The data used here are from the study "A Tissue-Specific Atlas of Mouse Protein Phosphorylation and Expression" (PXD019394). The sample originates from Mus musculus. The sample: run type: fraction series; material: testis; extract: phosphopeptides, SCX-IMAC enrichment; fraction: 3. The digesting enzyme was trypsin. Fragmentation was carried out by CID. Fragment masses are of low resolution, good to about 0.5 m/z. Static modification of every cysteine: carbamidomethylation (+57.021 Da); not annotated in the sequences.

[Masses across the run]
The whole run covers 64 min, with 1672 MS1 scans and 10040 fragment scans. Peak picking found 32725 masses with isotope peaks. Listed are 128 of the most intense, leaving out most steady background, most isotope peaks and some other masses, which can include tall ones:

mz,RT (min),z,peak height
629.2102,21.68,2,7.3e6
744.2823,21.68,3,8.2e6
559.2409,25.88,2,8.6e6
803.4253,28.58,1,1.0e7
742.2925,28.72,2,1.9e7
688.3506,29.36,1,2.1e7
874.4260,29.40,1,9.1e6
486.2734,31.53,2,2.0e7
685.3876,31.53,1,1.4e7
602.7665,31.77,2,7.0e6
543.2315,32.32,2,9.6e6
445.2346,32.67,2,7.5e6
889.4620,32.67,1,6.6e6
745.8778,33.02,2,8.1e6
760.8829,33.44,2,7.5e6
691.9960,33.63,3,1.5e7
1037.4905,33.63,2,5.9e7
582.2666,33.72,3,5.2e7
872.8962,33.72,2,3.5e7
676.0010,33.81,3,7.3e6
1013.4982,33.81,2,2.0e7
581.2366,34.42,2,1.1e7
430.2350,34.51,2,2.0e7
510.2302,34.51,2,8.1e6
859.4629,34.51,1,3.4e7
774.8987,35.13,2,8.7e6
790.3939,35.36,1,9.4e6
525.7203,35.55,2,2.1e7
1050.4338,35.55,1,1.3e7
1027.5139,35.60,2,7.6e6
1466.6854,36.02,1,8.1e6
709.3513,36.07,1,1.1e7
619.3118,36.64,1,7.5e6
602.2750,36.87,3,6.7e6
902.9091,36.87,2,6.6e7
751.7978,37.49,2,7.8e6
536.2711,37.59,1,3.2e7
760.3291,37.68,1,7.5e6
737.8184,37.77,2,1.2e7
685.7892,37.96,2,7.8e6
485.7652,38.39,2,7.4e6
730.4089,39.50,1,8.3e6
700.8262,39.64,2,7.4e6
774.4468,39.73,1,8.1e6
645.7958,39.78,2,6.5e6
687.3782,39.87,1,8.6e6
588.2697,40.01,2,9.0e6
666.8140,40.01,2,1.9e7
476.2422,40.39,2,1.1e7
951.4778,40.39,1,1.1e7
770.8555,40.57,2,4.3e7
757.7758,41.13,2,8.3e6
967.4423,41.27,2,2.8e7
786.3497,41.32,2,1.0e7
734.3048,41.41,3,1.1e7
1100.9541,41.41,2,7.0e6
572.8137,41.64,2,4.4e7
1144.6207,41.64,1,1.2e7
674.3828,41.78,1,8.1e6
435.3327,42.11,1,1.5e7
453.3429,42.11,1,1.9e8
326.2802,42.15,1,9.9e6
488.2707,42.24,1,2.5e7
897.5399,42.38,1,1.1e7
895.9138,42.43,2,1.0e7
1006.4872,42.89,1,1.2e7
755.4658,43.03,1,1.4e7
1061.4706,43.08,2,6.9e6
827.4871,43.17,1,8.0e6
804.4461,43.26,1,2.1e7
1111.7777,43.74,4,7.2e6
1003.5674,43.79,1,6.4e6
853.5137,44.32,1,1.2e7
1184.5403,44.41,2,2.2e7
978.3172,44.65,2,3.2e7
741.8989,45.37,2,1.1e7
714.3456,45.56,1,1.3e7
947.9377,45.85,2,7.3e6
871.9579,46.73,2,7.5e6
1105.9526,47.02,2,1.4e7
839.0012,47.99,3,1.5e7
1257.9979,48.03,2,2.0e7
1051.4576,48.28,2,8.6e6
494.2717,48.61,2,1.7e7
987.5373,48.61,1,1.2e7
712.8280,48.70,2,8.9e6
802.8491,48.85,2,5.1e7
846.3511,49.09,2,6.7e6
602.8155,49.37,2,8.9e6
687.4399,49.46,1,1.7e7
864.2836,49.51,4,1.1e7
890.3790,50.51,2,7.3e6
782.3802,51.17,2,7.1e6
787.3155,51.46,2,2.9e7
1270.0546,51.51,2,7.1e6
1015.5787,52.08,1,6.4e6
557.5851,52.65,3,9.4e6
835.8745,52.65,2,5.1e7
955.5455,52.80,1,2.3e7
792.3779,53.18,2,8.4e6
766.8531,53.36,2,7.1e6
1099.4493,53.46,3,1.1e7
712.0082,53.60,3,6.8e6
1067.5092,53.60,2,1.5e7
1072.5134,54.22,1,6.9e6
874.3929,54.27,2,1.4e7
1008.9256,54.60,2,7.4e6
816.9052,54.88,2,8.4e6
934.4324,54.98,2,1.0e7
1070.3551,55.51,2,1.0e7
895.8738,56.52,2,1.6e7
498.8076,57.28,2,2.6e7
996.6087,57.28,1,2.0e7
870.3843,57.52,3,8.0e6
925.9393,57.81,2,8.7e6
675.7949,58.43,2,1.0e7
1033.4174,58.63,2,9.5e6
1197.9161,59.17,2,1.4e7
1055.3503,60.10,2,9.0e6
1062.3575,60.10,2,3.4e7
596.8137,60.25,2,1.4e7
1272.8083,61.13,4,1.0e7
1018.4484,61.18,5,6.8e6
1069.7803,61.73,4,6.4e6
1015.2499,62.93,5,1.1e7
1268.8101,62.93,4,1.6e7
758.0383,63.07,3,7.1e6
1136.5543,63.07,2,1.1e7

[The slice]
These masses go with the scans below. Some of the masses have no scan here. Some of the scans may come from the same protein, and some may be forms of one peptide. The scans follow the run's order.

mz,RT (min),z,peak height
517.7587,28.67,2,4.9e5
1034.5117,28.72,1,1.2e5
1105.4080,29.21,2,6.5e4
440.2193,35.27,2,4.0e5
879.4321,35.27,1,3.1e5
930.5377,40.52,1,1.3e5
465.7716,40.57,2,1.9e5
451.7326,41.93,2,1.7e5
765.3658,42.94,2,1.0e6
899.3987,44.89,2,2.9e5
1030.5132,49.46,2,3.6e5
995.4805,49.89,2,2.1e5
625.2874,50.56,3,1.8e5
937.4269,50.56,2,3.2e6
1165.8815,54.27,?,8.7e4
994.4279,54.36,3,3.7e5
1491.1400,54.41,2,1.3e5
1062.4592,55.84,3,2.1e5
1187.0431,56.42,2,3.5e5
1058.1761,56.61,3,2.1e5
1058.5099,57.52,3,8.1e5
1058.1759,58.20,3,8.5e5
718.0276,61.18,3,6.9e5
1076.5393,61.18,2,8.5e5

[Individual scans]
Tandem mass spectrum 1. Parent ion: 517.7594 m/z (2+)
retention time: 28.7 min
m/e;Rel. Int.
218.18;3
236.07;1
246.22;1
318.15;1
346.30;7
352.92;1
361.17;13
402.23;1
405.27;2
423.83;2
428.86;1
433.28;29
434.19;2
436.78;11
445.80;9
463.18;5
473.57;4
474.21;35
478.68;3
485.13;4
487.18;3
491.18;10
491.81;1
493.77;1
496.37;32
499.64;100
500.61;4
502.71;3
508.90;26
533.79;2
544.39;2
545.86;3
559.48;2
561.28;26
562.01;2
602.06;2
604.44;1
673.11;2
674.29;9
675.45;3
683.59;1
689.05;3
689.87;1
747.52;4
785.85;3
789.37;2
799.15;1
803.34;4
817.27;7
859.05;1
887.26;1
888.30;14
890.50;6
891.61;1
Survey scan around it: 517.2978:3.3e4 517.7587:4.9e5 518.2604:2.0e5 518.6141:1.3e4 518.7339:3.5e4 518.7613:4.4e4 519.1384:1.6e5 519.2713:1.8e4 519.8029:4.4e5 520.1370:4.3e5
Annotated peaks: y2 (218.18), y3 (346.30), b3 (361.17), y4 (433.28), y4 isotope (434.19), y8-H2O^2+ (436.78), y8^2+ (445.80), b4 (474.21), p-H2O^2+ (508.90), y5-NH3 (544.39), y5 (561.28), y6 (674.29), y6 isotope (675.45), y7 (803.34), b7 (817.27), b8 (888.30), y8 (890.50), y8 isotope (891.61)
Putative IDs:
* [Carbamyl]-TSEIQSQAK (confidence 0.90)
From: Apolipoprotein A-II (Apoa2, P09813)

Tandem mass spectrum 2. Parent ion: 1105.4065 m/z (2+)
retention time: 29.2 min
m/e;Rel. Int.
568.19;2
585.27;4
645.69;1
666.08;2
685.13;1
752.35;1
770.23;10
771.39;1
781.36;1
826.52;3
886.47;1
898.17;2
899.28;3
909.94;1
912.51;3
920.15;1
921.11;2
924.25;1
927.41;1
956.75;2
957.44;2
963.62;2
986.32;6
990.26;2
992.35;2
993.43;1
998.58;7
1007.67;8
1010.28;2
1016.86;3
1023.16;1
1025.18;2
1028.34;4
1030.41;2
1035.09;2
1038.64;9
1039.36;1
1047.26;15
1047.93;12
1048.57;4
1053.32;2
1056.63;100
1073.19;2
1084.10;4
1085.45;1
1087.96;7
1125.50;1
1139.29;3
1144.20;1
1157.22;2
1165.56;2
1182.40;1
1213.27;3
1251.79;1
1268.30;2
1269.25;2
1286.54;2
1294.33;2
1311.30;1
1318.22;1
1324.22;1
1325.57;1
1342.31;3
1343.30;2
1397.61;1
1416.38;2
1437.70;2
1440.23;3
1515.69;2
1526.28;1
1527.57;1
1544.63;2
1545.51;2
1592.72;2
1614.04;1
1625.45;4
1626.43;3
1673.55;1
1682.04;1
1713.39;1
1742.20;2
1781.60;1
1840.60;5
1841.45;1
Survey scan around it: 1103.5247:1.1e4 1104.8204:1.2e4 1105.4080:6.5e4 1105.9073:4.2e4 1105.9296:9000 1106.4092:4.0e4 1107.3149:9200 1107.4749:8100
Annotated peaks: y5 (585.27), y7 (770.23), y7 isotope (771.39), b8-H3PO4 (826.52), y8 (899.28), y17-H3PO4^2+ (956.75), y9 (1028.34), b9 (1053.32), p-H3PO4^2+ (1056.63), y10-H2O (1139.29), y10 (1157.22), b11-H3PO4 (1213.27), b12-H3PO4 (1342.31), b12-H3PO4 isotope (1343.30), b14 (1625.45), b14 isotope (1626.43), y15 (1840.60)
Putative IDs:
* AQAVS[Phospho]EEEEEEEGQSSS[Phospho]PK (confidence 0.55)
* AQAVS[Phospho]EEEEEEEGQSS[Phospho]SPK (confidence 0.25)
* AQAVS[Phospho]EEEEEEEGQS[Phospho]SSPK (confidence 0.15)
Localization is not certain.
From: ATP-dependent RNA helicase DDX24 (Ddx24, Q9ESV0)

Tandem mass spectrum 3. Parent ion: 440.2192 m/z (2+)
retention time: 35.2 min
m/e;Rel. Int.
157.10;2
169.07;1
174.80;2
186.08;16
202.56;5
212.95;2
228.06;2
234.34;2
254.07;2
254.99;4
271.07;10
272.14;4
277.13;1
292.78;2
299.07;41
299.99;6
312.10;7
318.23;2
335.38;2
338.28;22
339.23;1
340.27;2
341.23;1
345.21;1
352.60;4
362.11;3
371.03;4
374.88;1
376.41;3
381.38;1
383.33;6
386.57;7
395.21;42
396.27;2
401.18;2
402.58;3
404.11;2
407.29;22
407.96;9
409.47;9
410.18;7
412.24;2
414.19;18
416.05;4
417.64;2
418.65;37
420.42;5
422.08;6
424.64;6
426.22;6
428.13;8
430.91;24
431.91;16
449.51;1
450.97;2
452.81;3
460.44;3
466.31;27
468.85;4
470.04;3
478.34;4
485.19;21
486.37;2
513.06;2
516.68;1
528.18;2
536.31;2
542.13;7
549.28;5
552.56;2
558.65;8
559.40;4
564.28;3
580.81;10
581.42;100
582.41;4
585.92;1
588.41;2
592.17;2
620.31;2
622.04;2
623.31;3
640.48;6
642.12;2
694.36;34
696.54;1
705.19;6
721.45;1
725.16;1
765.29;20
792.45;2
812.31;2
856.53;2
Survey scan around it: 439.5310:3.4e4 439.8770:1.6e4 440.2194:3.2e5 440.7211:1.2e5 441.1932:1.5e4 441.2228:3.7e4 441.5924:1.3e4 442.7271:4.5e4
Annotated peaks: b2 (186.08), a3 (271.07), b3 (299.07), y2 (338.28), y3 (395.21), b4 (414.19), y4 (466.31), b5 (485.19), b5 isotope (486.37), b6 (542.13), y5-NH3 (564.28), y5 (581.42), y5 isotope (582.41), y6 (694.36), b7 (705.19), y7 (765.29)
Putative IDs:
* [Carbamyl]-AAIDAGYR (confidence 0.90)
From: Aldose reductase-related protein 2 (Akr1b8, P45377) (or a close relative)

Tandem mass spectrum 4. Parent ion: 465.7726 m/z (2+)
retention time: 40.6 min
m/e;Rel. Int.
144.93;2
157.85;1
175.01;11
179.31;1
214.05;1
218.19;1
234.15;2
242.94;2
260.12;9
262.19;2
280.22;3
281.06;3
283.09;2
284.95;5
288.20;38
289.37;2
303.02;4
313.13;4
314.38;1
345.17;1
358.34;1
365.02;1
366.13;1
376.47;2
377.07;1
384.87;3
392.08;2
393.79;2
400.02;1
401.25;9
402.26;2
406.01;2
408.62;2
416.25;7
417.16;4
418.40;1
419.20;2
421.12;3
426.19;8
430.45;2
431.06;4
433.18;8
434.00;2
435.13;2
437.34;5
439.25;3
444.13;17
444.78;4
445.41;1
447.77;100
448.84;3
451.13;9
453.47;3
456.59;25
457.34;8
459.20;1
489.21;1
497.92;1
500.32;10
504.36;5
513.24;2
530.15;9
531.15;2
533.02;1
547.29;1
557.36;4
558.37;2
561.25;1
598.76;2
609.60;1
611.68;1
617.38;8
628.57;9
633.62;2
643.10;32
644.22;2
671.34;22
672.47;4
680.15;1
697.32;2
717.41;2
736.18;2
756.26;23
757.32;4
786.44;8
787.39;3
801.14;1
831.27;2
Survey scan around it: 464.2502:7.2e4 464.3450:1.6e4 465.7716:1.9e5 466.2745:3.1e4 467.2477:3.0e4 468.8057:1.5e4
Annotated peaks: y1 (175.01), b3-H2O (284.95), y2 (288.20), b3 (303.02), y3 (401.25), y3 isotope (402.26), b4 (431.06), p-H2O^2+ (456.59), y4 (500.32), b5-NH3 (513.24), b5 (530.15), b5 isotope (531.15), y5 (628.57), b6 (643.10), b6 isotope (644.22), b7 (756.26), b7 isotope (757.32), y7 (786.44), y7 isotope (787.39)
Putative IDs:
* [Carbamyl]-TSAQVLIR (confidence 0.90)
From: Aldose reductase-related protein 2 (Akr1b8, P45377)

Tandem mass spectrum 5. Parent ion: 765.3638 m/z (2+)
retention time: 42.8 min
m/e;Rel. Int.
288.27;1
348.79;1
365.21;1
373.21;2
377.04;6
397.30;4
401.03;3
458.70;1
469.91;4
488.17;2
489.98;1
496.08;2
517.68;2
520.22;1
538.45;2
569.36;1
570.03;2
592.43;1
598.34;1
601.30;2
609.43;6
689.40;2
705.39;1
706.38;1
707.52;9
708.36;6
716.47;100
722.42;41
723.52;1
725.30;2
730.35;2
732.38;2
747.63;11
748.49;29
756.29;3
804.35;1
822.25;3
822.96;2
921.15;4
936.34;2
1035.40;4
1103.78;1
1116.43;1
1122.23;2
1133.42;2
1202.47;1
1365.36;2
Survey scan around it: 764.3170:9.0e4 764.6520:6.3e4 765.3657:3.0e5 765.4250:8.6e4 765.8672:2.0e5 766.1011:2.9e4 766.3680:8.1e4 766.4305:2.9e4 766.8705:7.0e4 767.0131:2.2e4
Annotated peaks: y3 (397.30), y5 (609.43), p-H3PO4^2+ (716.47), p-H2O^2+ (756.29), b7 (822.25), b8 (921.15), b9-H3PO4 (936.34), b10-H3PO4 (1035.40), b10 (1133.42)
Putative IDs:
* [Gln->pyro-Glu]-QNS[Phospho]KDSVVLVSYK (confidence 0.90)
* [Gln->pyro-Glu]-QNSKDS[Phospho]VVLVSYK (confidence 0.05)
Localization is not certain.
From: Protein FAM135A (Fam135a, Q6NS59)

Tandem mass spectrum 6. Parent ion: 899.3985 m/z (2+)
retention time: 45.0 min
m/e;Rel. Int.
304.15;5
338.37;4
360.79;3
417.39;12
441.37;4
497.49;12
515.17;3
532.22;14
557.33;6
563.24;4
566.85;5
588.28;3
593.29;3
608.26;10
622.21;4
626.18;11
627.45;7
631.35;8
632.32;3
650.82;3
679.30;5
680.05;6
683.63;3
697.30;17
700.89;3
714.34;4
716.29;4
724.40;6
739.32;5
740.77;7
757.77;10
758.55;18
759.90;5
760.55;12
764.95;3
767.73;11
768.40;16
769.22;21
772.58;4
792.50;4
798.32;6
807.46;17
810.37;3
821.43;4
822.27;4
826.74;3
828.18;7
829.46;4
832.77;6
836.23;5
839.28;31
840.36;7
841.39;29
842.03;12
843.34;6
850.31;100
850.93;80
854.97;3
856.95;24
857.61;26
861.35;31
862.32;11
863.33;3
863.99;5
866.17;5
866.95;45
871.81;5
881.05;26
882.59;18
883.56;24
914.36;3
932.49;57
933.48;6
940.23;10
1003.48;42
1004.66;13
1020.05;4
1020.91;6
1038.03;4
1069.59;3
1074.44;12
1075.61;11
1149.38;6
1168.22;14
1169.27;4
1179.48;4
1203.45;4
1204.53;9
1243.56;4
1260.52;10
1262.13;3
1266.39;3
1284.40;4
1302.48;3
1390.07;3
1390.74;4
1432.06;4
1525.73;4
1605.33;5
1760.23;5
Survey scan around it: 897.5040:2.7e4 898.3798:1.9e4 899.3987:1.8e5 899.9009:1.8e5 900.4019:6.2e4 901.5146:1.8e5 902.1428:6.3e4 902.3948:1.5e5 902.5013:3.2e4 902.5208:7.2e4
Annotated peaks: y2 (304.15), y3 (417.39), y4-NH3 (515.17), y4 (532.22), b7-H3PO4 (626.18), y5 (631.35), y5 isotope (632.32), b8-H3PO4 (697.30), b7 (724.40), y15-H3PO4^2+ (758.55), y6 (760.55), b9-H3PO4 (768.40), y15^2+ (807.46), b10-H3PO4 (839.28), b10-H3PO4 isotope (840.36), y7-H2O (843.34), p-H3PO4^2+ (850.31), y7 (861.35), y7 isotope (862.32), y16^2+ (863.99), b9 (866.17), y8-H2O (914.36), y8 (932.49), y8 isotope (933.48), b11-H3PO4 (940.23), y9 (1003.48), y9 isotope (1004.66), b12-H3PO4 (1069.59), y10 (1074.44), y10 isotope (1075.61), b12-H2O (1149.38), y11 (1203.45), y12-NH3 (1243.56), y12 (1260.52), b13 (1266.39), b16-H3PO4 (1525.73)
Putative IDs:
* ALGS[Phospho]EGEAAATEVDLER (confidence 0.99)
From: STE20-like serine/threonine-protein kinase (Slk, O54988)

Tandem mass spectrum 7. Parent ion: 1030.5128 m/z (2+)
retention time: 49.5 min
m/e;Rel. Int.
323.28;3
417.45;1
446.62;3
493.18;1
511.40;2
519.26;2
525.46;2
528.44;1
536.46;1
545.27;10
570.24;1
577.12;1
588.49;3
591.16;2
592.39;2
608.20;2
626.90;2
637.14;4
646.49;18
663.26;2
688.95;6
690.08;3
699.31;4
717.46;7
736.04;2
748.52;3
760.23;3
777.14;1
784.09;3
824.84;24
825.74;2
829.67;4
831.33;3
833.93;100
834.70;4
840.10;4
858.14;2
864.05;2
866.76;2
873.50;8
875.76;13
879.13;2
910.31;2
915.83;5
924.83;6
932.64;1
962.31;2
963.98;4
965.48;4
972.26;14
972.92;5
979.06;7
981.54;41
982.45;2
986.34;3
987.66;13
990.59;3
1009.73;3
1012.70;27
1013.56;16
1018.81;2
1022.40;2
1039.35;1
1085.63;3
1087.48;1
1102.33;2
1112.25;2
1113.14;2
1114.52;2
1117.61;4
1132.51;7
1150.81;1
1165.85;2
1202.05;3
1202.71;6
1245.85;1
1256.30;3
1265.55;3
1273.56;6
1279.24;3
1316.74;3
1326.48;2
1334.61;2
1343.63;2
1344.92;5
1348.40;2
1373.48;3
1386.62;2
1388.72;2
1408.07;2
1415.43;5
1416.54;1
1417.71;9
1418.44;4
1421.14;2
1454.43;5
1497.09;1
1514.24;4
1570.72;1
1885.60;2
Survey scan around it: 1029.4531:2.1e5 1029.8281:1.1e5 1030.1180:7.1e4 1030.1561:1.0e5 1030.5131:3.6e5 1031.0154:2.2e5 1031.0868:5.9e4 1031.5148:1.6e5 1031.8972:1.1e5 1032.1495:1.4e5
Annotated peaks: y5 (545.27), b5 (588.49), y6 (646.49), y7 (717.46), y17-H2O^2+ (824.84), y17^2+ (833.93), y18-H3PO4^2+ (875.76), b10-H3PO4 (932.64), y19-H2O^2+ (972.26), p-H3PO4^2+ (981.54), y10-H2O or b10-H2O (1012.70), b11 (1117.61), b12-H3PO4 (1132.51), b13-H3PO4 (1245.85), b14-H3PO4 (1316.74), b13 (1343.63), y14 (1344.92), b15-H3PO4 (1417.71)
Putative IDs:
* VLT[Phospho]PPQAAGDSILATGANQR (confidence 0.99)
From: PHD finger protein 12 (Phf12, Q5SPL2)

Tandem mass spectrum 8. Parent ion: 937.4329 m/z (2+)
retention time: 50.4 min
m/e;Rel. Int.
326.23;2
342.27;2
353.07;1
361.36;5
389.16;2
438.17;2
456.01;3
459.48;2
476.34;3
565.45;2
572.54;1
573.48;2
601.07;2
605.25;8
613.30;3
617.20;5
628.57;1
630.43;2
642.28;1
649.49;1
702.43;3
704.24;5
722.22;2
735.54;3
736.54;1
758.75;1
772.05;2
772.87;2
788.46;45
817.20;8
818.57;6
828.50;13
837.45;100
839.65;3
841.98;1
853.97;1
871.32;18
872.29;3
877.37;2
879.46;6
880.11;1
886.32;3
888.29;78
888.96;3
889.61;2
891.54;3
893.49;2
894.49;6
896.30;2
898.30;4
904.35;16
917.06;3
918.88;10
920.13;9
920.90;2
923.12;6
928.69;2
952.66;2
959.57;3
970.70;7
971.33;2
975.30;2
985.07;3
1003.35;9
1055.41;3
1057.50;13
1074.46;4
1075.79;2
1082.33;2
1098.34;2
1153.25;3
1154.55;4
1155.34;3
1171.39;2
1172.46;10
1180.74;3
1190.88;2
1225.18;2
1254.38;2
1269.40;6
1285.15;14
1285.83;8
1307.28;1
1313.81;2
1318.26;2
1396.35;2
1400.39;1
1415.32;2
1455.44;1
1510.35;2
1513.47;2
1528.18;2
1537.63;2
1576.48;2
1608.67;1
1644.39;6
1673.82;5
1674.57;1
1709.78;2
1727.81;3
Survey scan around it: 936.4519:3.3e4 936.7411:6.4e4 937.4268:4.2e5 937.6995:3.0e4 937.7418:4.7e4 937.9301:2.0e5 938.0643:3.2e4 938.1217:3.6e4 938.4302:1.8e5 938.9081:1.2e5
Annotated peaks: y3 (361.36), y4 (476.34), y5 (605.25), b6 (702.43), y6 (704.24), y14-H3PO4^2+ (788.46), b7 (817.20), y14-H2O^2+ (828.50), y14^2+ (837.45), y7 (871.32), b8-H2O (886.32), p-H3PO4^2+ (888.29), b8 (904.35), y9-H3PO4 (959.57), b9 (1003.35), y9 (1057.50), y10-H3PO4 (1074.46), b10-NH3 (1153.25), y10-H2O (1154.55), y10 (1172.46), b11 (1269.40), y11 (1285.83), b13 (1513.47), y14 (1673.82), b15 (1727.81)
Putative IDs:
* AEPYQLDSVS[Phospho]VEDLTK (confidence 0.99)
From: Testis expressed gene 16 (Tex16, F6Z198)

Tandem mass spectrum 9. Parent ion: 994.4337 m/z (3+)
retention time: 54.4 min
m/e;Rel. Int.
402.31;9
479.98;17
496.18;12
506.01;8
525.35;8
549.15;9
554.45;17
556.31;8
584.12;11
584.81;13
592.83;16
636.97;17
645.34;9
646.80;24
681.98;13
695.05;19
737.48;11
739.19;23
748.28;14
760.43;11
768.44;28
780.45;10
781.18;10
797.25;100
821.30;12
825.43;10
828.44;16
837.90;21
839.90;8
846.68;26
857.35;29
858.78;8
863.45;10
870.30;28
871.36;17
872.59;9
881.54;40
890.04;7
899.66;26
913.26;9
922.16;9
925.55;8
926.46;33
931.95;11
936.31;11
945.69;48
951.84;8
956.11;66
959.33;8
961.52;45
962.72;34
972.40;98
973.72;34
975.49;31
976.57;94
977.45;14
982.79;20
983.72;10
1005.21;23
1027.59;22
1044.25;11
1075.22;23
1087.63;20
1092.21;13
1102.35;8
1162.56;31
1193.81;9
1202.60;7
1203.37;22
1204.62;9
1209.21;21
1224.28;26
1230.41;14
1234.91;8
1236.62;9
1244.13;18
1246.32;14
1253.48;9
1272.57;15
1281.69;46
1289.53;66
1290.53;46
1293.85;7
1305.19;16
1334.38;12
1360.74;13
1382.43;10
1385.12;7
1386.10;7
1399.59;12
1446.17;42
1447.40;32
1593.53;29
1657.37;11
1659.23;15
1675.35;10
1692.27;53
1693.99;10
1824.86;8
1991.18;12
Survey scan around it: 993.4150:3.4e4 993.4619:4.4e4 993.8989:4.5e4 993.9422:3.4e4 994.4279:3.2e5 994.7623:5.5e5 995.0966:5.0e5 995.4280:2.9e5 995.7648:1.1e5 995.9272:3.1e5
Annotated peaks: y12^2+ (645.34), y13^2+ (695.05), b13-H3PO4^2+ (748.28), y7 (760.43), y14^2+ (768.44), b13^2+ (797.25), b7 (821.30), y15^2+ (825.43), b14-H2O^2+ (837.90), b14^2+ (846.68), y8 (857.35), b15-H2O^2+ (881.54), b15^2+ (890.04), b16-H2O^2+ (931.95), b17-H3PO4^2+ (956.11), p-H3PO4^3+ (961.52), y9 (972.40), b17^2+ or b9-H3PO4 (1005.21), b19-H2O^2+ (1102.35), y11 (1202.60), y22^2+ (1253.48), b22-H2O^2+ or y12-NH3 (1272.57), b22^2+ (1281.69), y12 (1289.53), y12 isotope (1290.53), y23^2+ (1334.38), b24^2+ (1360.74), b13 (1593.53)
Putative IDs:
* TVLYNDDS[Phospho]DNDNFVSTEDPLNLGTSR (confidence 0.85)
* T[Phospho]VLYNDDSDNDNFVSTEDPLNLGTSR (confidence 0.10)
Localization is not certain.
From: Bromodomain and WD repeat-containing protein 3 (Brwd3, A2AHJ4)

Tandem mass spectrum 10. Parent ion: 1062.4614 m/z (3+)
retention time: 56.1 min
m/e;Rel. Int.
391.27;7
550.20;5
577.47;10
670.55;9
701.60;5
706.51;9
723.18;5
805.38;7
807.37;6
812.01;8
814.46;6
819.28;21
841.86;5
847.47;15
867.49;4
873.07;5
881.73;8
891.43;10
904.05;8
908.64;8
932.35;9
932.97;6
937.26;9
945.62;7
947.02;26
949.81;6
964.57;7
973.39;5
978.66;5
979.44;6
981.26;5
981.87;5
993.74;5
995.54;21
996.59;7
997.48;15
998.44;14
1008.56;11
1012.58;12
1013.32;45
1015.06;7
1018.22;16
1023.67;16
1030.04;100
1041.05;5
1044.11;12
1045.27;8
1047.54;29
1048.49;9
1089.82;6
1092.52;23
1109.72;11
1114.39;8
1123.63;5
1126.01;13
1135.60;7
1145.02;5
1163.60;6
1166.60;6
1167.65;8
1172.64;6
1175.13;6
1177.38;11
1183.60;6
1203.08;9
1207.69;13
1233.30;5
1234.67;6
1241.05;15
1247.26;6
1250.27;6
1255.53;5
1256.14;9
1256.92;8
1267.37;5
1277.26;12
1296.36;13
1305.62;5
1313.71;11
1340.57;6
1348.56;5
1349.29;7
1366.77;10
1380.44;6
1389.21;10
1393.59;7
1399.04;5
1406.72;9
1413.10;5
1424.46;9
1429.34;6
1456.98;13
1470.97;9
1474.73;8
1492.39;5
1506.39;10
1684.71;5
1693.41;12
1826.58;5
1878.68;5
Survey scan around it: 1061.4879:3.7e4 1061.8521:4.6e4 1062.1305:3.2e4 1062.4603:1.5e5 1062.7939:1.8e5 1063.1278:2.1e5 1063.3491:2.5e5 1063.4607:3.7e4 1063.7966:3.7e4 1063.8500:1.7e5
Annotated peaks: y7 (819.28), b16-H3PO4^2+ (841.86), b15^2+ (847.47), y15^2+ (867.49), b16-H2O^2+ (881.73), y8 (932.35), b10-H3PO4 (981.26), p-H3PO4^3+ (1030.04), b19^2+ (1047.54), y9 (1092.52), y10 (1163.60), y21-H3PO4^2+ (1167.65), b23-H3PO4^2+ (1256.14), y11 (1277.26), b23-NH3^2+ or b23-H2O^2+ (1296.36), b25-H3PO4^2+ (1349.29), b25-H2O^2+ (1389.21), y24^2+ (1413.10), b27-H3PO4^2+ (1456.98), y25^2+ (1470.97), b27^2+ (1506.39), b15 (1693.41)
Putative IDs:
* ASSDLS[Phospho]IASS[Phospho]EEDKLSQNACILESVSER (confidence 0.30)
* ASSDLS[Phospho]IAS[Phospho]SEEDKLSQNACILESVSER (confidence 0.15)
* ASS[Phospho]DLSIASS[Phospho]EEDKLSQNACILESVSER (confidence 0.10)
* AS[Phospho]SDLSIASS[Phospho]EEDKLSQNACILESVSER (confidence 0.10)
Localization is not certain.
From: STE20-like serine/threonine-protein kinase (Slk, O54988), if the peptide is right

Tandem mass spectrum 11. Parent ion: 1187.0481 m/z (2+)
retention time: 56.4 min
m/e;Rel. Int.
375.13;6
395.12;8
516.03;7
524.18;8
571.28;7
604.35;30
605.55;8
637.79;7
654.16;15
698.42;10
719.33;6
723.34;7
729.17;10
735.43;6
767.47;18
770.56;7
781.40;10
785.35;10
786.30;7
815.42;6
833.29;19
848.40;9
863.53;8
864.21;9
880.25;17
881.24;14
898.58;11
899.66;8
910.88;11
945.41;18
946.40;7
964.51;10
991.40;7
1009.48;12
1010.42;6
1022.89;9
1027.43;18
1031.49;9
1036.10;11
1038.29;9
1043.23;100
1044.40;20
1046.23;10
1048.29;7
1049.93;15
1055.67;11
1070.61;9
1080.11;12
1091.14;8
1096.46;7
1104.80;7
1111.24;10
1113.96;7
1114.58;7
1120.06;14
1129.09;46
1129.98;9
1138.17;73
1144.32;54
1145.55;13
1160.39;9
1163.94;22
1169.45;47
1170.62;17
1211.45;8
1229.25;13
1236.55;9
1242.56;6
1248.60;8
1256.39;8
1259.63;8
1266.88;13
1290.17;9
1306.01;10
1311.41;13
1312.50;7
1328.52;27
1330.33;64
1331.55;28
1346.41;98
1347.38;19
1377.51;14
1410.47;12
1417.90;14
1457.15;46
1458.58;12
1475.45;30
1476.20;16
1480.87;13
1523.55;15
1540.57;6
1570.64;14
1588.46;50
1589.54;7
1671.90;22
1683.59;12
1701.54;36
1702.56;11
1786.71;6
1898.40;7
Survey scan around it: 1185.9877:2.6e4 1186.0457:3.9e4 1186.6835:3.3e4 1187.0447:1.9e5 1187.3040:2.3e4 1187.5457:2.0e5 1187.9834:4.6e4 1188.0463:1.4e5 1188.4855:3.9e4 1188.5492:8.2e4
Annotated peaks: b5 (571.28), b6-H2O (654.16), b7-H2O (767.47), b7 (785.35), y7 (833.29), y8-H3PO4 (848.40), b8-H2O (880.25), b8 (898.58), b8 isotope (899.66), y9-H3PO4 (945.41), b9-H2O (1009.48), b9 (1027.43), y9 (1043.23), y9 isotope (1044.40), y10-H3PO4 (1046.23), y19^2+ (1080.11), b10-H2O (1096.46), b10 (1114.58), p-H3PO4^2+ (1138.17), y10 (1144.32), b11-H2O (1211.45), y12-H3PO4 (1248.60), b12 (1330.33), y12 (1346.41), y12 isotope (1347.38), y13-H3PO4 (1377.51), b13-NH3 (1410.47), y13 (1475.45), b14-NH3 (1523.55), b14 (1540.57), y14 (1588.46), y14 isotope (1589.54), b15 (1671.90), y15-H2O (1683.59), y15 (1701.54), y15 isotope (1702.56), b16 (1786.71)
Putative IDs:
* TLQDLTLIESDTPLMDS[Phospho]GSEK (confidence 0.60)
* TLQDLTLIESDTPLMDSGS[Phospho]EK (confidence 0.40)
Localization is not certain.
From: Testis expressed gene 16 (Tex16, F6Z198)

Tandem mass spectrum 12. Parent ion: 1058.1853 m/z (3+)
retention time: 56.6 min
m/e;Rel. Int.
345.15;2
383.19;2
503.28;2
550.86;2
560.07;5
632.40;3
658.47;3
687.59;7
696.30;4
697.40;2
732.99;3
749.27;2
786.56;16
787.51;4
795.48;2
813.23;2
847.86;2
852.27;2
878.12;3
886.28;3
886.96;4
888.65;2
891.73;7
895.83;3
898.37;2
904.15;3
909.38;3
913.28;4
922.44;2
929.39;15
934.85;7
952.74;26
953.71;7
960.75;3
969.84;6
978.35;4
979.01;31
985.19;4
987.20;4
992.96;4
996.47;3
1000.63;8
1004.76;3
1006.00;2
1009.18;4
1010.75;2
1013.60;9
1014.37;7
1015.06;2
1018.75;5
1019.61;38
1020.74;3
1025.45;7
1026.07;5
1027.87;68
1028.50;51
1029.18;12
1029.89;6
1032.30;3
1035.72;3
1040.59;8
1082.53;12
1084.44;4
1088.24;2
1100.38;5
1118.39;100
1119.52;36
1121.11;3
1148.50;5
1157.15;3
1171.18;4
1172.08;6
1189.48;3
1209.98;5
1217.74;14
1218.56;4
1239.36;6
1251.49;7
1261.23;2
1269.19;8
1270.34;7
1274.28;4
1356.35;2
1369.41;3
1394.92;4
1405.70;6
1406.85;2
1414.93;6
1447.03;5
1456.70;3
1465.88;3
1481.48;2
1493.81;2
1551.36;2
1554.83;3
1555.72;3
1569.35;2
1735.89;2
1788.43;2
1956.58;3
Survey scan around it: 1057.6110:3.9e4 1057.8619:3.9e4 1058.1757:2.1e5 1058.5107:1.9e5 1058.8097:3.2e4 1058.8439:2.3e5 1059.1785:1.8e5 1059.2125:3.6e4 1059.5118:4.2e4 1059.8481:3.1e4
Annotated peaks: y3 (345.15), y6 (696.30), y22-H2O^3+ (786.56), b16^2+ (886.28), b18-H3PO4^2+ or b9-H3PO4 (929.39), y18^2+ (952.74), b18^2+ (978.35), b19^2+ (1027.87), y28^3+ (1029.18), y21-H3PO4^2+ (1082.53), y10-H2O (1100.38), y10 (1118.39), y10 isotope (1119.52), b22^2+ (1189.48), y11 (1217.74), y11 isotope (1218.56), y27^2+ (1493.81), b14 (1551.36)
Putative IDs:
* SVS[Phospho]EINSDDELPGKGYALVPIIVS[Phospho]PSTPK (confidence 0.35)
* S[Phospho]VSEINSDDELPGKGYALVPIIVS[Phospho]PSTPK (confidence 0.30)
* SVSEINS[Phospho]DDELPGKGYALVPIIVS[Phospho]PSTPK (confidence 0.10)
* S[Phospho]VSEINSDDELPGKGYALVPIIVSPS[Phospho]TPK (confidence 0.05)
Localization is not certain.
From: TATA element modulatory factor (Tmf1, B9EKI3), if the peptide is right

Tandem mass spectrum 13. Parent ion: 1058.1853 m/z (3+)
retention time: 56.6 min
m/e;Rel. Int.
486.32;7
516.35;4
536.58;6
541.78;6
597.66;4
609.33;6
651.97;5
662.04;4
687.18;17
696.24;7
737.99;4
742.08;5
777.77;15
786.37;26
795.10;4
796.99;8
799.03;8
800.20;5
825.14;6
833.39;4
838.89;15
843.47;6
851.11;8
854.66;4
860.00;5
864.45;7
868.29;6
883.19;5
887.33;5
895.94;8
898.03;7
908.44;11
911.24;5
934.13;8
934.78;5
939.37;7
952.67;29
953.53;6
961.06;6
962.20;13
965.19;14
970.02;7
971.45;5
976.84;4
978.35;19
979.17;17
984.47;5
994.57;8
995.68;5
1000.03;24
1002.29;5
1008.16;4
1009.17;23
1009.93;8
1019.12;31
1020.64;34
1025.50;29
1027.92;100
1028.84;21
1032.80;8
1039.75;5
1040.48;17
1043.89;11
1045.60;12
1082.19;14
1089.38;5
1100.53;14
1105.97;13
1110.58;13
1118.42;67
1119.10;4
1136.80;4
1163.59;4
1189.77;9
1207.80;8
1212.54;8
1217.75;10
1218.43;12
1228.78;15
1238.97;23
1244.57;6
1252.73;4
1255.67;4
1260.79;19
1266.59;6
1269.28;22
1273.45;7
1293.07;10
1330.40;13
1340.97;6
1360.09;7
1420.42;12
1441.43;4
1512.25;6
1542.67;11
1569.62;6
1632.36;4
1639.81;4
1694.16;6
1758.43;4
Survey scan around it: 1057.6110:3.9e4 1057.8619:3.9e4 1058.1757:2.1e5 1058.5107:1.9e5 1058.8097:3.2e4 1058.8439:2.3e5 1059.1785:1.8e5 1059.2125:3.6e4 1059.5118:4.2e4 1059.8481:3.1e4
Annotated peaks: y6 (696.24), y7 (795.10), y8 (908.44), y18^2+ (952.67), b18^2+ (978.35), y19-H2O^2+ (1000.03), y19^2+ or b9-H2O (1009.17), b19-H2O^2+ (1019.12), y10-H3PO4 (1020.64), p-H3PO4^3+ (1025.50), b19^2+ (1027.92), y21-H3PO4^2+ (1082.19), y10-H2O (1100.53), y10 (1118.42), b22^2+ or b23-H3PO4^2+ (1189.77), b23^2+ (1238.97), b11 (1269.28), b24-H3PO4^2+ (1273.45), y12 (1330.40)
Putative IDs:
* S[Phospho]VSEINSDDELPGKGYALVPIIVS[Phospho]PSTPK (confidence 0.30)
* S[Phospho]VSEINSDDELPGKGYALVPIIVSPST[Phospho]PK (confidence 0.20)
* S[Phospho]VSEINSDDELPGKGYALVPIIVSPS[Phospho]TPK (confidence 0.10)
* SVS[Phospho]EINSDDELPGKGYALVPIIVS[Phospho]PSTPK (confidence 0.10)
Localization is not certain.
From: TATA element modulatory factor (Tmf1, B9EKI3), if the peptide is right

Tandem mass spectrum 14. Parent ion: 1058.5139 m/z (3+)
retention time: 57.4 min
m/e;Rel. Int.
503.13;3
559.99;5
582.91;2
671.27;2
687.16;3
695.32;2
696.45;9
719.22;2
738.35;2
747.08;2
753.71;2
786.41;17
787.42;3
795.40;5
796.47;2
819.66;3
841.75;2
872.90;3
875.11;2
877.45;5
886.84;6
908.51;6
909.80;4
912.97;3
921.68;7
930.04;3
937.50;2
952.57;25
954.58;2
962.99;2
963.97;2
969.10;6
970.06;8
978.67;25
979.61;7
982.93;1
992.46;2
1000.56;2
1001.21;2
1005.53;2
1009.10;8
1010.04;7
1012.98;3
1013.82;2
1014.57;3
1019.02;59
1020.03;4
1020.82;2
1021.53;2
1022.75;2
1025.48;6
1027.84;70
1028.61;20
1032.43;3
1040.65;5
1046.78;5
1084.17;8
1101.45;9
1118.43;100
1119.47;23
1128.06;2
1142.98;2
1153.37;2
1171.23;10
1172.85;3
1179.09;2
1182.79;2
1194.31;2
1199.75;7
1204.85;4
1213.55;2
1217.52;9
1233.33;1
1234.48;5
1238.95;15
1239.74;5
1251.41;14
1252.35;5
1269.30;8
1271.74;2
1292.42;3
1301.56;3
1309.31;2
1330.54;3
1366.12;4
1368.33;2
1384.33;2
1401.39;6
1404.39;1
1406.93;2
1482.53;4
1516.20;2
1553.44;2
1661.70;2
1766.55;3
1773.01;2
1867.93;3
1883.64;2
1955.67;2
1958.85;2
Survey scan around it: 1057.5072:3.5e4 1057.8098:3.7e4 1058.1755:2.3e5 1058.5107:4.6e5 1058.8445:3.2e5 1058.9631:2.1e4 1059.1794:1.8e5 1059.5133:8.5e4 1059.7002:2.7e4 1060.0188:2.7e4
Annotated peaks: y6 (696.45), y7 (795.40), y7 isotope (796.47), b17-H3PO4^2+ (872.90), y8 (908.51), b17^2+ (921.68), y18^2+ (952.57), b18^2+ or b19-H3PO4^2+ (978.67), b19-H2O^2+ (1019.02), b19^2+ (1027.84), b21-H3PO4^2+ (1084.17), y10-NH3 (1101.45), y10 (1118.43), b11-H3PO4 (1171.23), y11 (1217.52), b23^2+ (1238.95), b11-H2O (1251.41), b11 (1269.30), y12 (1330.54)
Putative IDs:
* S[Phospho]VSEINSDDELPGKGYALVPIIVSPST[Phospho]PK picked at isotope +1 (confidence 0.25)
* S[Phospho]VSEINSDDELPGKGYALVPIIVS[Phospho]PSTPK picked at isotope +1 (confidence 0.25)
* S[Phospho]VSEINSDDELPGKGYALVPIIVSPS[Phospho]TPK picked at isotope +1 (confidence 0.10)
* SVS[Phospho]EINSDDELPGKGYALVPIIVSPST[Phospho]PK picked at isotope +1 (confidence 0.10)
Localization is not certain.
From: TATA element modulatory factor (Tmf1, B9EKI3), if the peptide is right

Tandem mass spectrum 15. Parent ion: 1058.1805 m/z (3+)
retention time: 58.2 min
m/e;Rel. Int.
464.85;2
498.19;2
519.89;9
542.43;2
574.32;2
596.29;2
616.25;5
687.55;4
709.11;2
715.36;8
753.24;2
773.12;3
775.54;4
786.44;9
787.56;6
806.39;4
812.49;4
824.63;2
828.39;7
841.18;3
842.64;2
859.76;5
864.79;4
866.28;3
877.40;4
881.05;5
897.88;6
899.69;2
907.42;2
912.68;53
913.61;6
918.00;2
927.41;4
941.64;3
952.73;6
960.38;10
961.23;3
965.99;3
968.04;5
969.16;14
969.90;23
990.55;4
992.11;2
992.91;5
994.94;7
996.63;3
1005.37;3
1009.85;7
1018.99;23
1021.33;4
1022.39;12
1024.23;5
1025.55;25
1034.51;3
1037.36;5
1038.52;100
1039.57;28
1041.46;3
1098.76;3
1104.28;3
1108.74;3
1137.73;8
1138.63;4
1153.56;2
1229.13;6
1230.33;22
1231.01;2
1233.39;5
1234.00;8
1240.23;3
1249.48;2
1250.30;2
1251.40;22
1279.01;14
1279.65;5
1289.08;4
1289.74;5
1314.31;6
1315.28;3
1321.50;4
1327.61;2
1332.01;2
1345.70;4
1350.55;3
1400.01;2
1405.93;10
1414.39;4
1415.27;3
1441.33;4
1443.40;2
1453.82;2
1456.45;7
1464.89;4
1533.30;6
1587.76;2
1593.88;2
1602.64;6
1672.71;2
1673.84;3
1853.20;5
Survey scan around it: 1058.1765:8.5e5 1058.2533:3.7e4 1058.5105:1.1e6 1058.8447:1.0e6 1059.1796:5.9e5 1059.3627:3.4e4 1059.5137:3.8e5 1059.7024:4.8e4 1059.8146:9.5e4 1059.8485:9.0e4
Annotated peaks: b5-H3PO4 (498.19), y10^2+ (519.89), b5 (596.29), y6 (616.25), y7 (715.36), y8 (828.39), y18^2+ (912.68), y9 (941.64), y19-H2O^2+ or y19-NH3^2+ (960.38), y19^2+ (969.16), b8 (992.11), p-H3PO4^3+ (1025.55), y10 (1038.52), y10 isotope (1039.57), y11 (1137.73), y11 isotope (1138.63), b23-H3PO4^2+ (1230.33), y24-H3PO4^2+ (1240.23), b11-H3PO4 (1251.40), b23^2+ (1279.01), y24^2+ (1289.08), y25^2+ (1345.70), b28-H3PO4^2+ (1464.89)
Putative IDs:
* S[Phospho]VSEINS[Phospho]DDELPGKGYALVPIIVSPSTPK (confidence 0.65)
* SVS[Phospho]EINS[Phospho]DDELPGKGYALVPIIVSPSTPK (confidence 0.30)
Localization is not certain.
From: TATA element modulatory factor (Tmf1, B9EKI3)

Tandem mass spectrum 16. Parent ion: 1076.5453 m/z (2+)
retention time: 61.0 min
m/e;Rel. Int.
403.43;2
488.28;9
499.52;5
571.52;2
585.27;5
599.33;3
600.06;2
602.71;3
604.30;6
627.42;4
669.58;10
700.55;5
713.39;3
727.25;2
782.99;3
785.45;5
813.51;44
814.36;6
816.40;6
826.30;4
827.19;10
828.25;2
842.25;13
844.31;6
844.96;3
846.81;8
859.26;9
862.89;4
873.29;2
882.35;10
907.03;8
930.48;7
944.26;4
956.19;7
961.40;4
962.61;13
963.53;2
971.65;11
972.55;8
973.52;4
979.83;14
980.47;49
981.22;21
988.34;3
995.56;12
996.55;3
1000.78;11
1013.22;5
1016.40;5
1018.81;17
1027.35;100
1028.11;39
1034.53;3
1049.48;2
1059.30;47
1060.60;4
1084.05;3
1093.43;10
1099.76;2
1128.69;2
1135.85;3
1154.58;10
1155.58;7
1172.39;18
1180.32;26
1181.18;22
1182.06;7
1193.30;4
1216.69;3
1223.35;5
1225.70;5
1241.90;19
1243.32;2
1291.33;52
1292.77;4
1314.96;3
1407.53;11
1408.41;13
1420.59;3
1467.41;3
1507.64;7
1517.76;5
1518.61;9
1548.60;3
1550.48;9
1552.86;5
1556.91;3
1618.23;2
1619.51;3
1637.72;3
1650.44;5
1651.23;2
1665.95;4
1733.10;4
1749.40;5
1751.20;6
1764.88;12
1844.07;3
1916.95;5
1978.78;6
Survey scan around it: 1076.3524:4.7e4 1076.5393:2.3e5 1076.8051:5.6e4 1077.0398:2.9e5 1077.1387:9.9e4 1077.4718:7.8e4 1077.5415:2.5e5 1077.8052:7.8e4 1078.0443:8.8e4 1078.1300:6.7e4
Annotated peaks: b5-H2O (599.33), b5-NH3 (600.06), b6-H2O (727.25), y7 (813.51), y7 isotope (814.36), a7 (816.40), b7-H2O (826.30), b7-NH3 (827.19), b7-NH3 isotope (828.25), b7 (844.31), y8-H3PO4 or y15^2+ (882.35), y16-H3PO4^2+ (907.03), a8 (944.26), y8 (980.47), y9-H3PO4 (995.56), y9-H3PO4 isotope (996.55), p-H3PO4^2+ (1027.35), b9 (1059.30), y9 (1093.43), b10-H2O (1154.58), b10 (1172.39), y10 (1180.32), y10 isotope (1181.18), y12 (1407.53), y13-NH3 (1518.61), b13-NH3 (1548.60), y14-H3PO4 (1552.86), b14-NH3 (1619.51), b16-H3PO4 (1764.88)
Putative IDs:
* IQFLDQVQSLS[Phospho]PEALLDR (confidence 0.99)
From: Coiled-coil domain-containing protein 40 (Ccdc40, Q8BI79)

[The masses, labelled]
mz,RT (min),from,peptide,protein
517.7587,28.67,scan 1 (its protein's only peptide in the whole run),[Carbamyl]-TSEIQSQAK,Apoa2 (rests on one peptide)
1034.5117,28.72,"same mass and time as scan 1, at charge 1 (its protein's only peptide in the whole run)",[Carbamyl]-TSEIQSQAK,Apoa2 (rests on one peptide)
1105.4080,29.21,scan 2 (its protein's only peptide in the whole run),AQAVS[Phospho]EEEEEEEGQSSS[Phospho]PK (site uncertain),Ddx24 (rests on one peptide)
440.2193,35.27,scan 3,[Carbamyl]-AAIDAGYR,Akr1b8 (or a close relative)
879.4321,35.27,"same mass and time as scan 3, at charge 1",[Carbamyl]-AAIDAGYR,Akr1b8 (or a close relative)
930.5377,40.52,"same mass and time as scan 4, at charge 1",[Carbamyl]-TSAQVLIR,Akr1b8
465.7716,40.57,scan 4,[Carbamyl]-TSAQVLIR,Akr1b8
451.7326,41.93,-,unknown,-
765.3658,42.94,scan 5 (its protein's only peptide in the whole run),[Gln->pyro-Glu]-QNS[Phospho]KDSVVLVSYK (site uncertain),Fam135a (rests on one peptide)
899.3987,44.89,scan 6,ALGS[Phospho]EGEAAATEVDLER,Slk
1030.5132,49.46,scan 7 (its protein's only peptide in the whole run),VLT[Phospho]PPQAAGDSILATGANQR,Phf12 (rests on one peptide)
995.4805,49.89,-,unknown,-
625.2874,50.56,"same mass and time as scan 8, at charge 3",AEPYQLDSVS[Phospho]VEDLTK,Tex16
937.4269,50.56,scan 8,AEPYQLDSVS[Phospho]VEDLTK,Tex16
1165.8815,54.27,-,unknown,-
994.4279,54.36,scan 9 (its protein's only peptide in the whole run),TVLYNDDS[Phospho]DNDNFVSTEDPLNLGTSR (site uncertain),Brwd3 (rests on one peptide)
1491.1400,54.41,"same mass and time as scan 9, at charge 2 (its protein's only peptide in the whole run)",TVLYNDDS[Phospho]DNDNFVSTEDPLNLGTSR (site uncertain),Brwd3 (rests on one peptide)
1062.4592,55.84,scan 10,ASSDLS[Phospho]IASS[Phospho]EEDKLSQNACILESVSER (only a guess),"Slk, if the peptide is right"
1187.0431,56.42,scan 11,TLQDLTLIESDTPLMDS[Phospho]GSEK (site uncertain),Tex16
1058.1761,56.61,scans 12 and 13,SVS[Phospho]EINSDDELPGKGYALVPIIVS[Phospho]PSTPK (only a guess),"Tmf1, if the peptide is right"
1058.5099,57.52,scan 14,S[Phospho]VSEINSDDELPGKGYALVPIIVSPST[Phospho]PK picked at isotope +1 (only a guess),"Tmf1, if the peptide is right"
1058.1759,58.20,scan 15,S[Phospho]VSEINS[Phospho]DDELPGKGYALVPIIVSPSTPK (site uncertain),Tmf1
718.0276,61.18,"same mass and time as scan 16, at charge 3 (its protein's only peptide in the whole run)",IQFLDQVQSLS[Phospho]PEALLDR,Ccdc40 (rests on one peptide)
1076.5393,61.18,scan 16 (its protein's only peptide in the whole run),IQFLDQVQSLS[Phospho]PEALLDR,Ccdc40 (rests on one peptide)

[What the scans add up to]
- Scans 3 and 4: 2 peptides of Aldose reductase-related protein 2 (Akr1b8, P45377). These scans cover residues 34-41 and 244-251 of its 316 residues. 1 of the peptides could also come from a close relative.
- Scans 8 and 11: 2 peptides of Testis expressed gene 16 (Tex16, F6Z198). These scans cover residues 149-169 and 220-235 of its 1435 residues.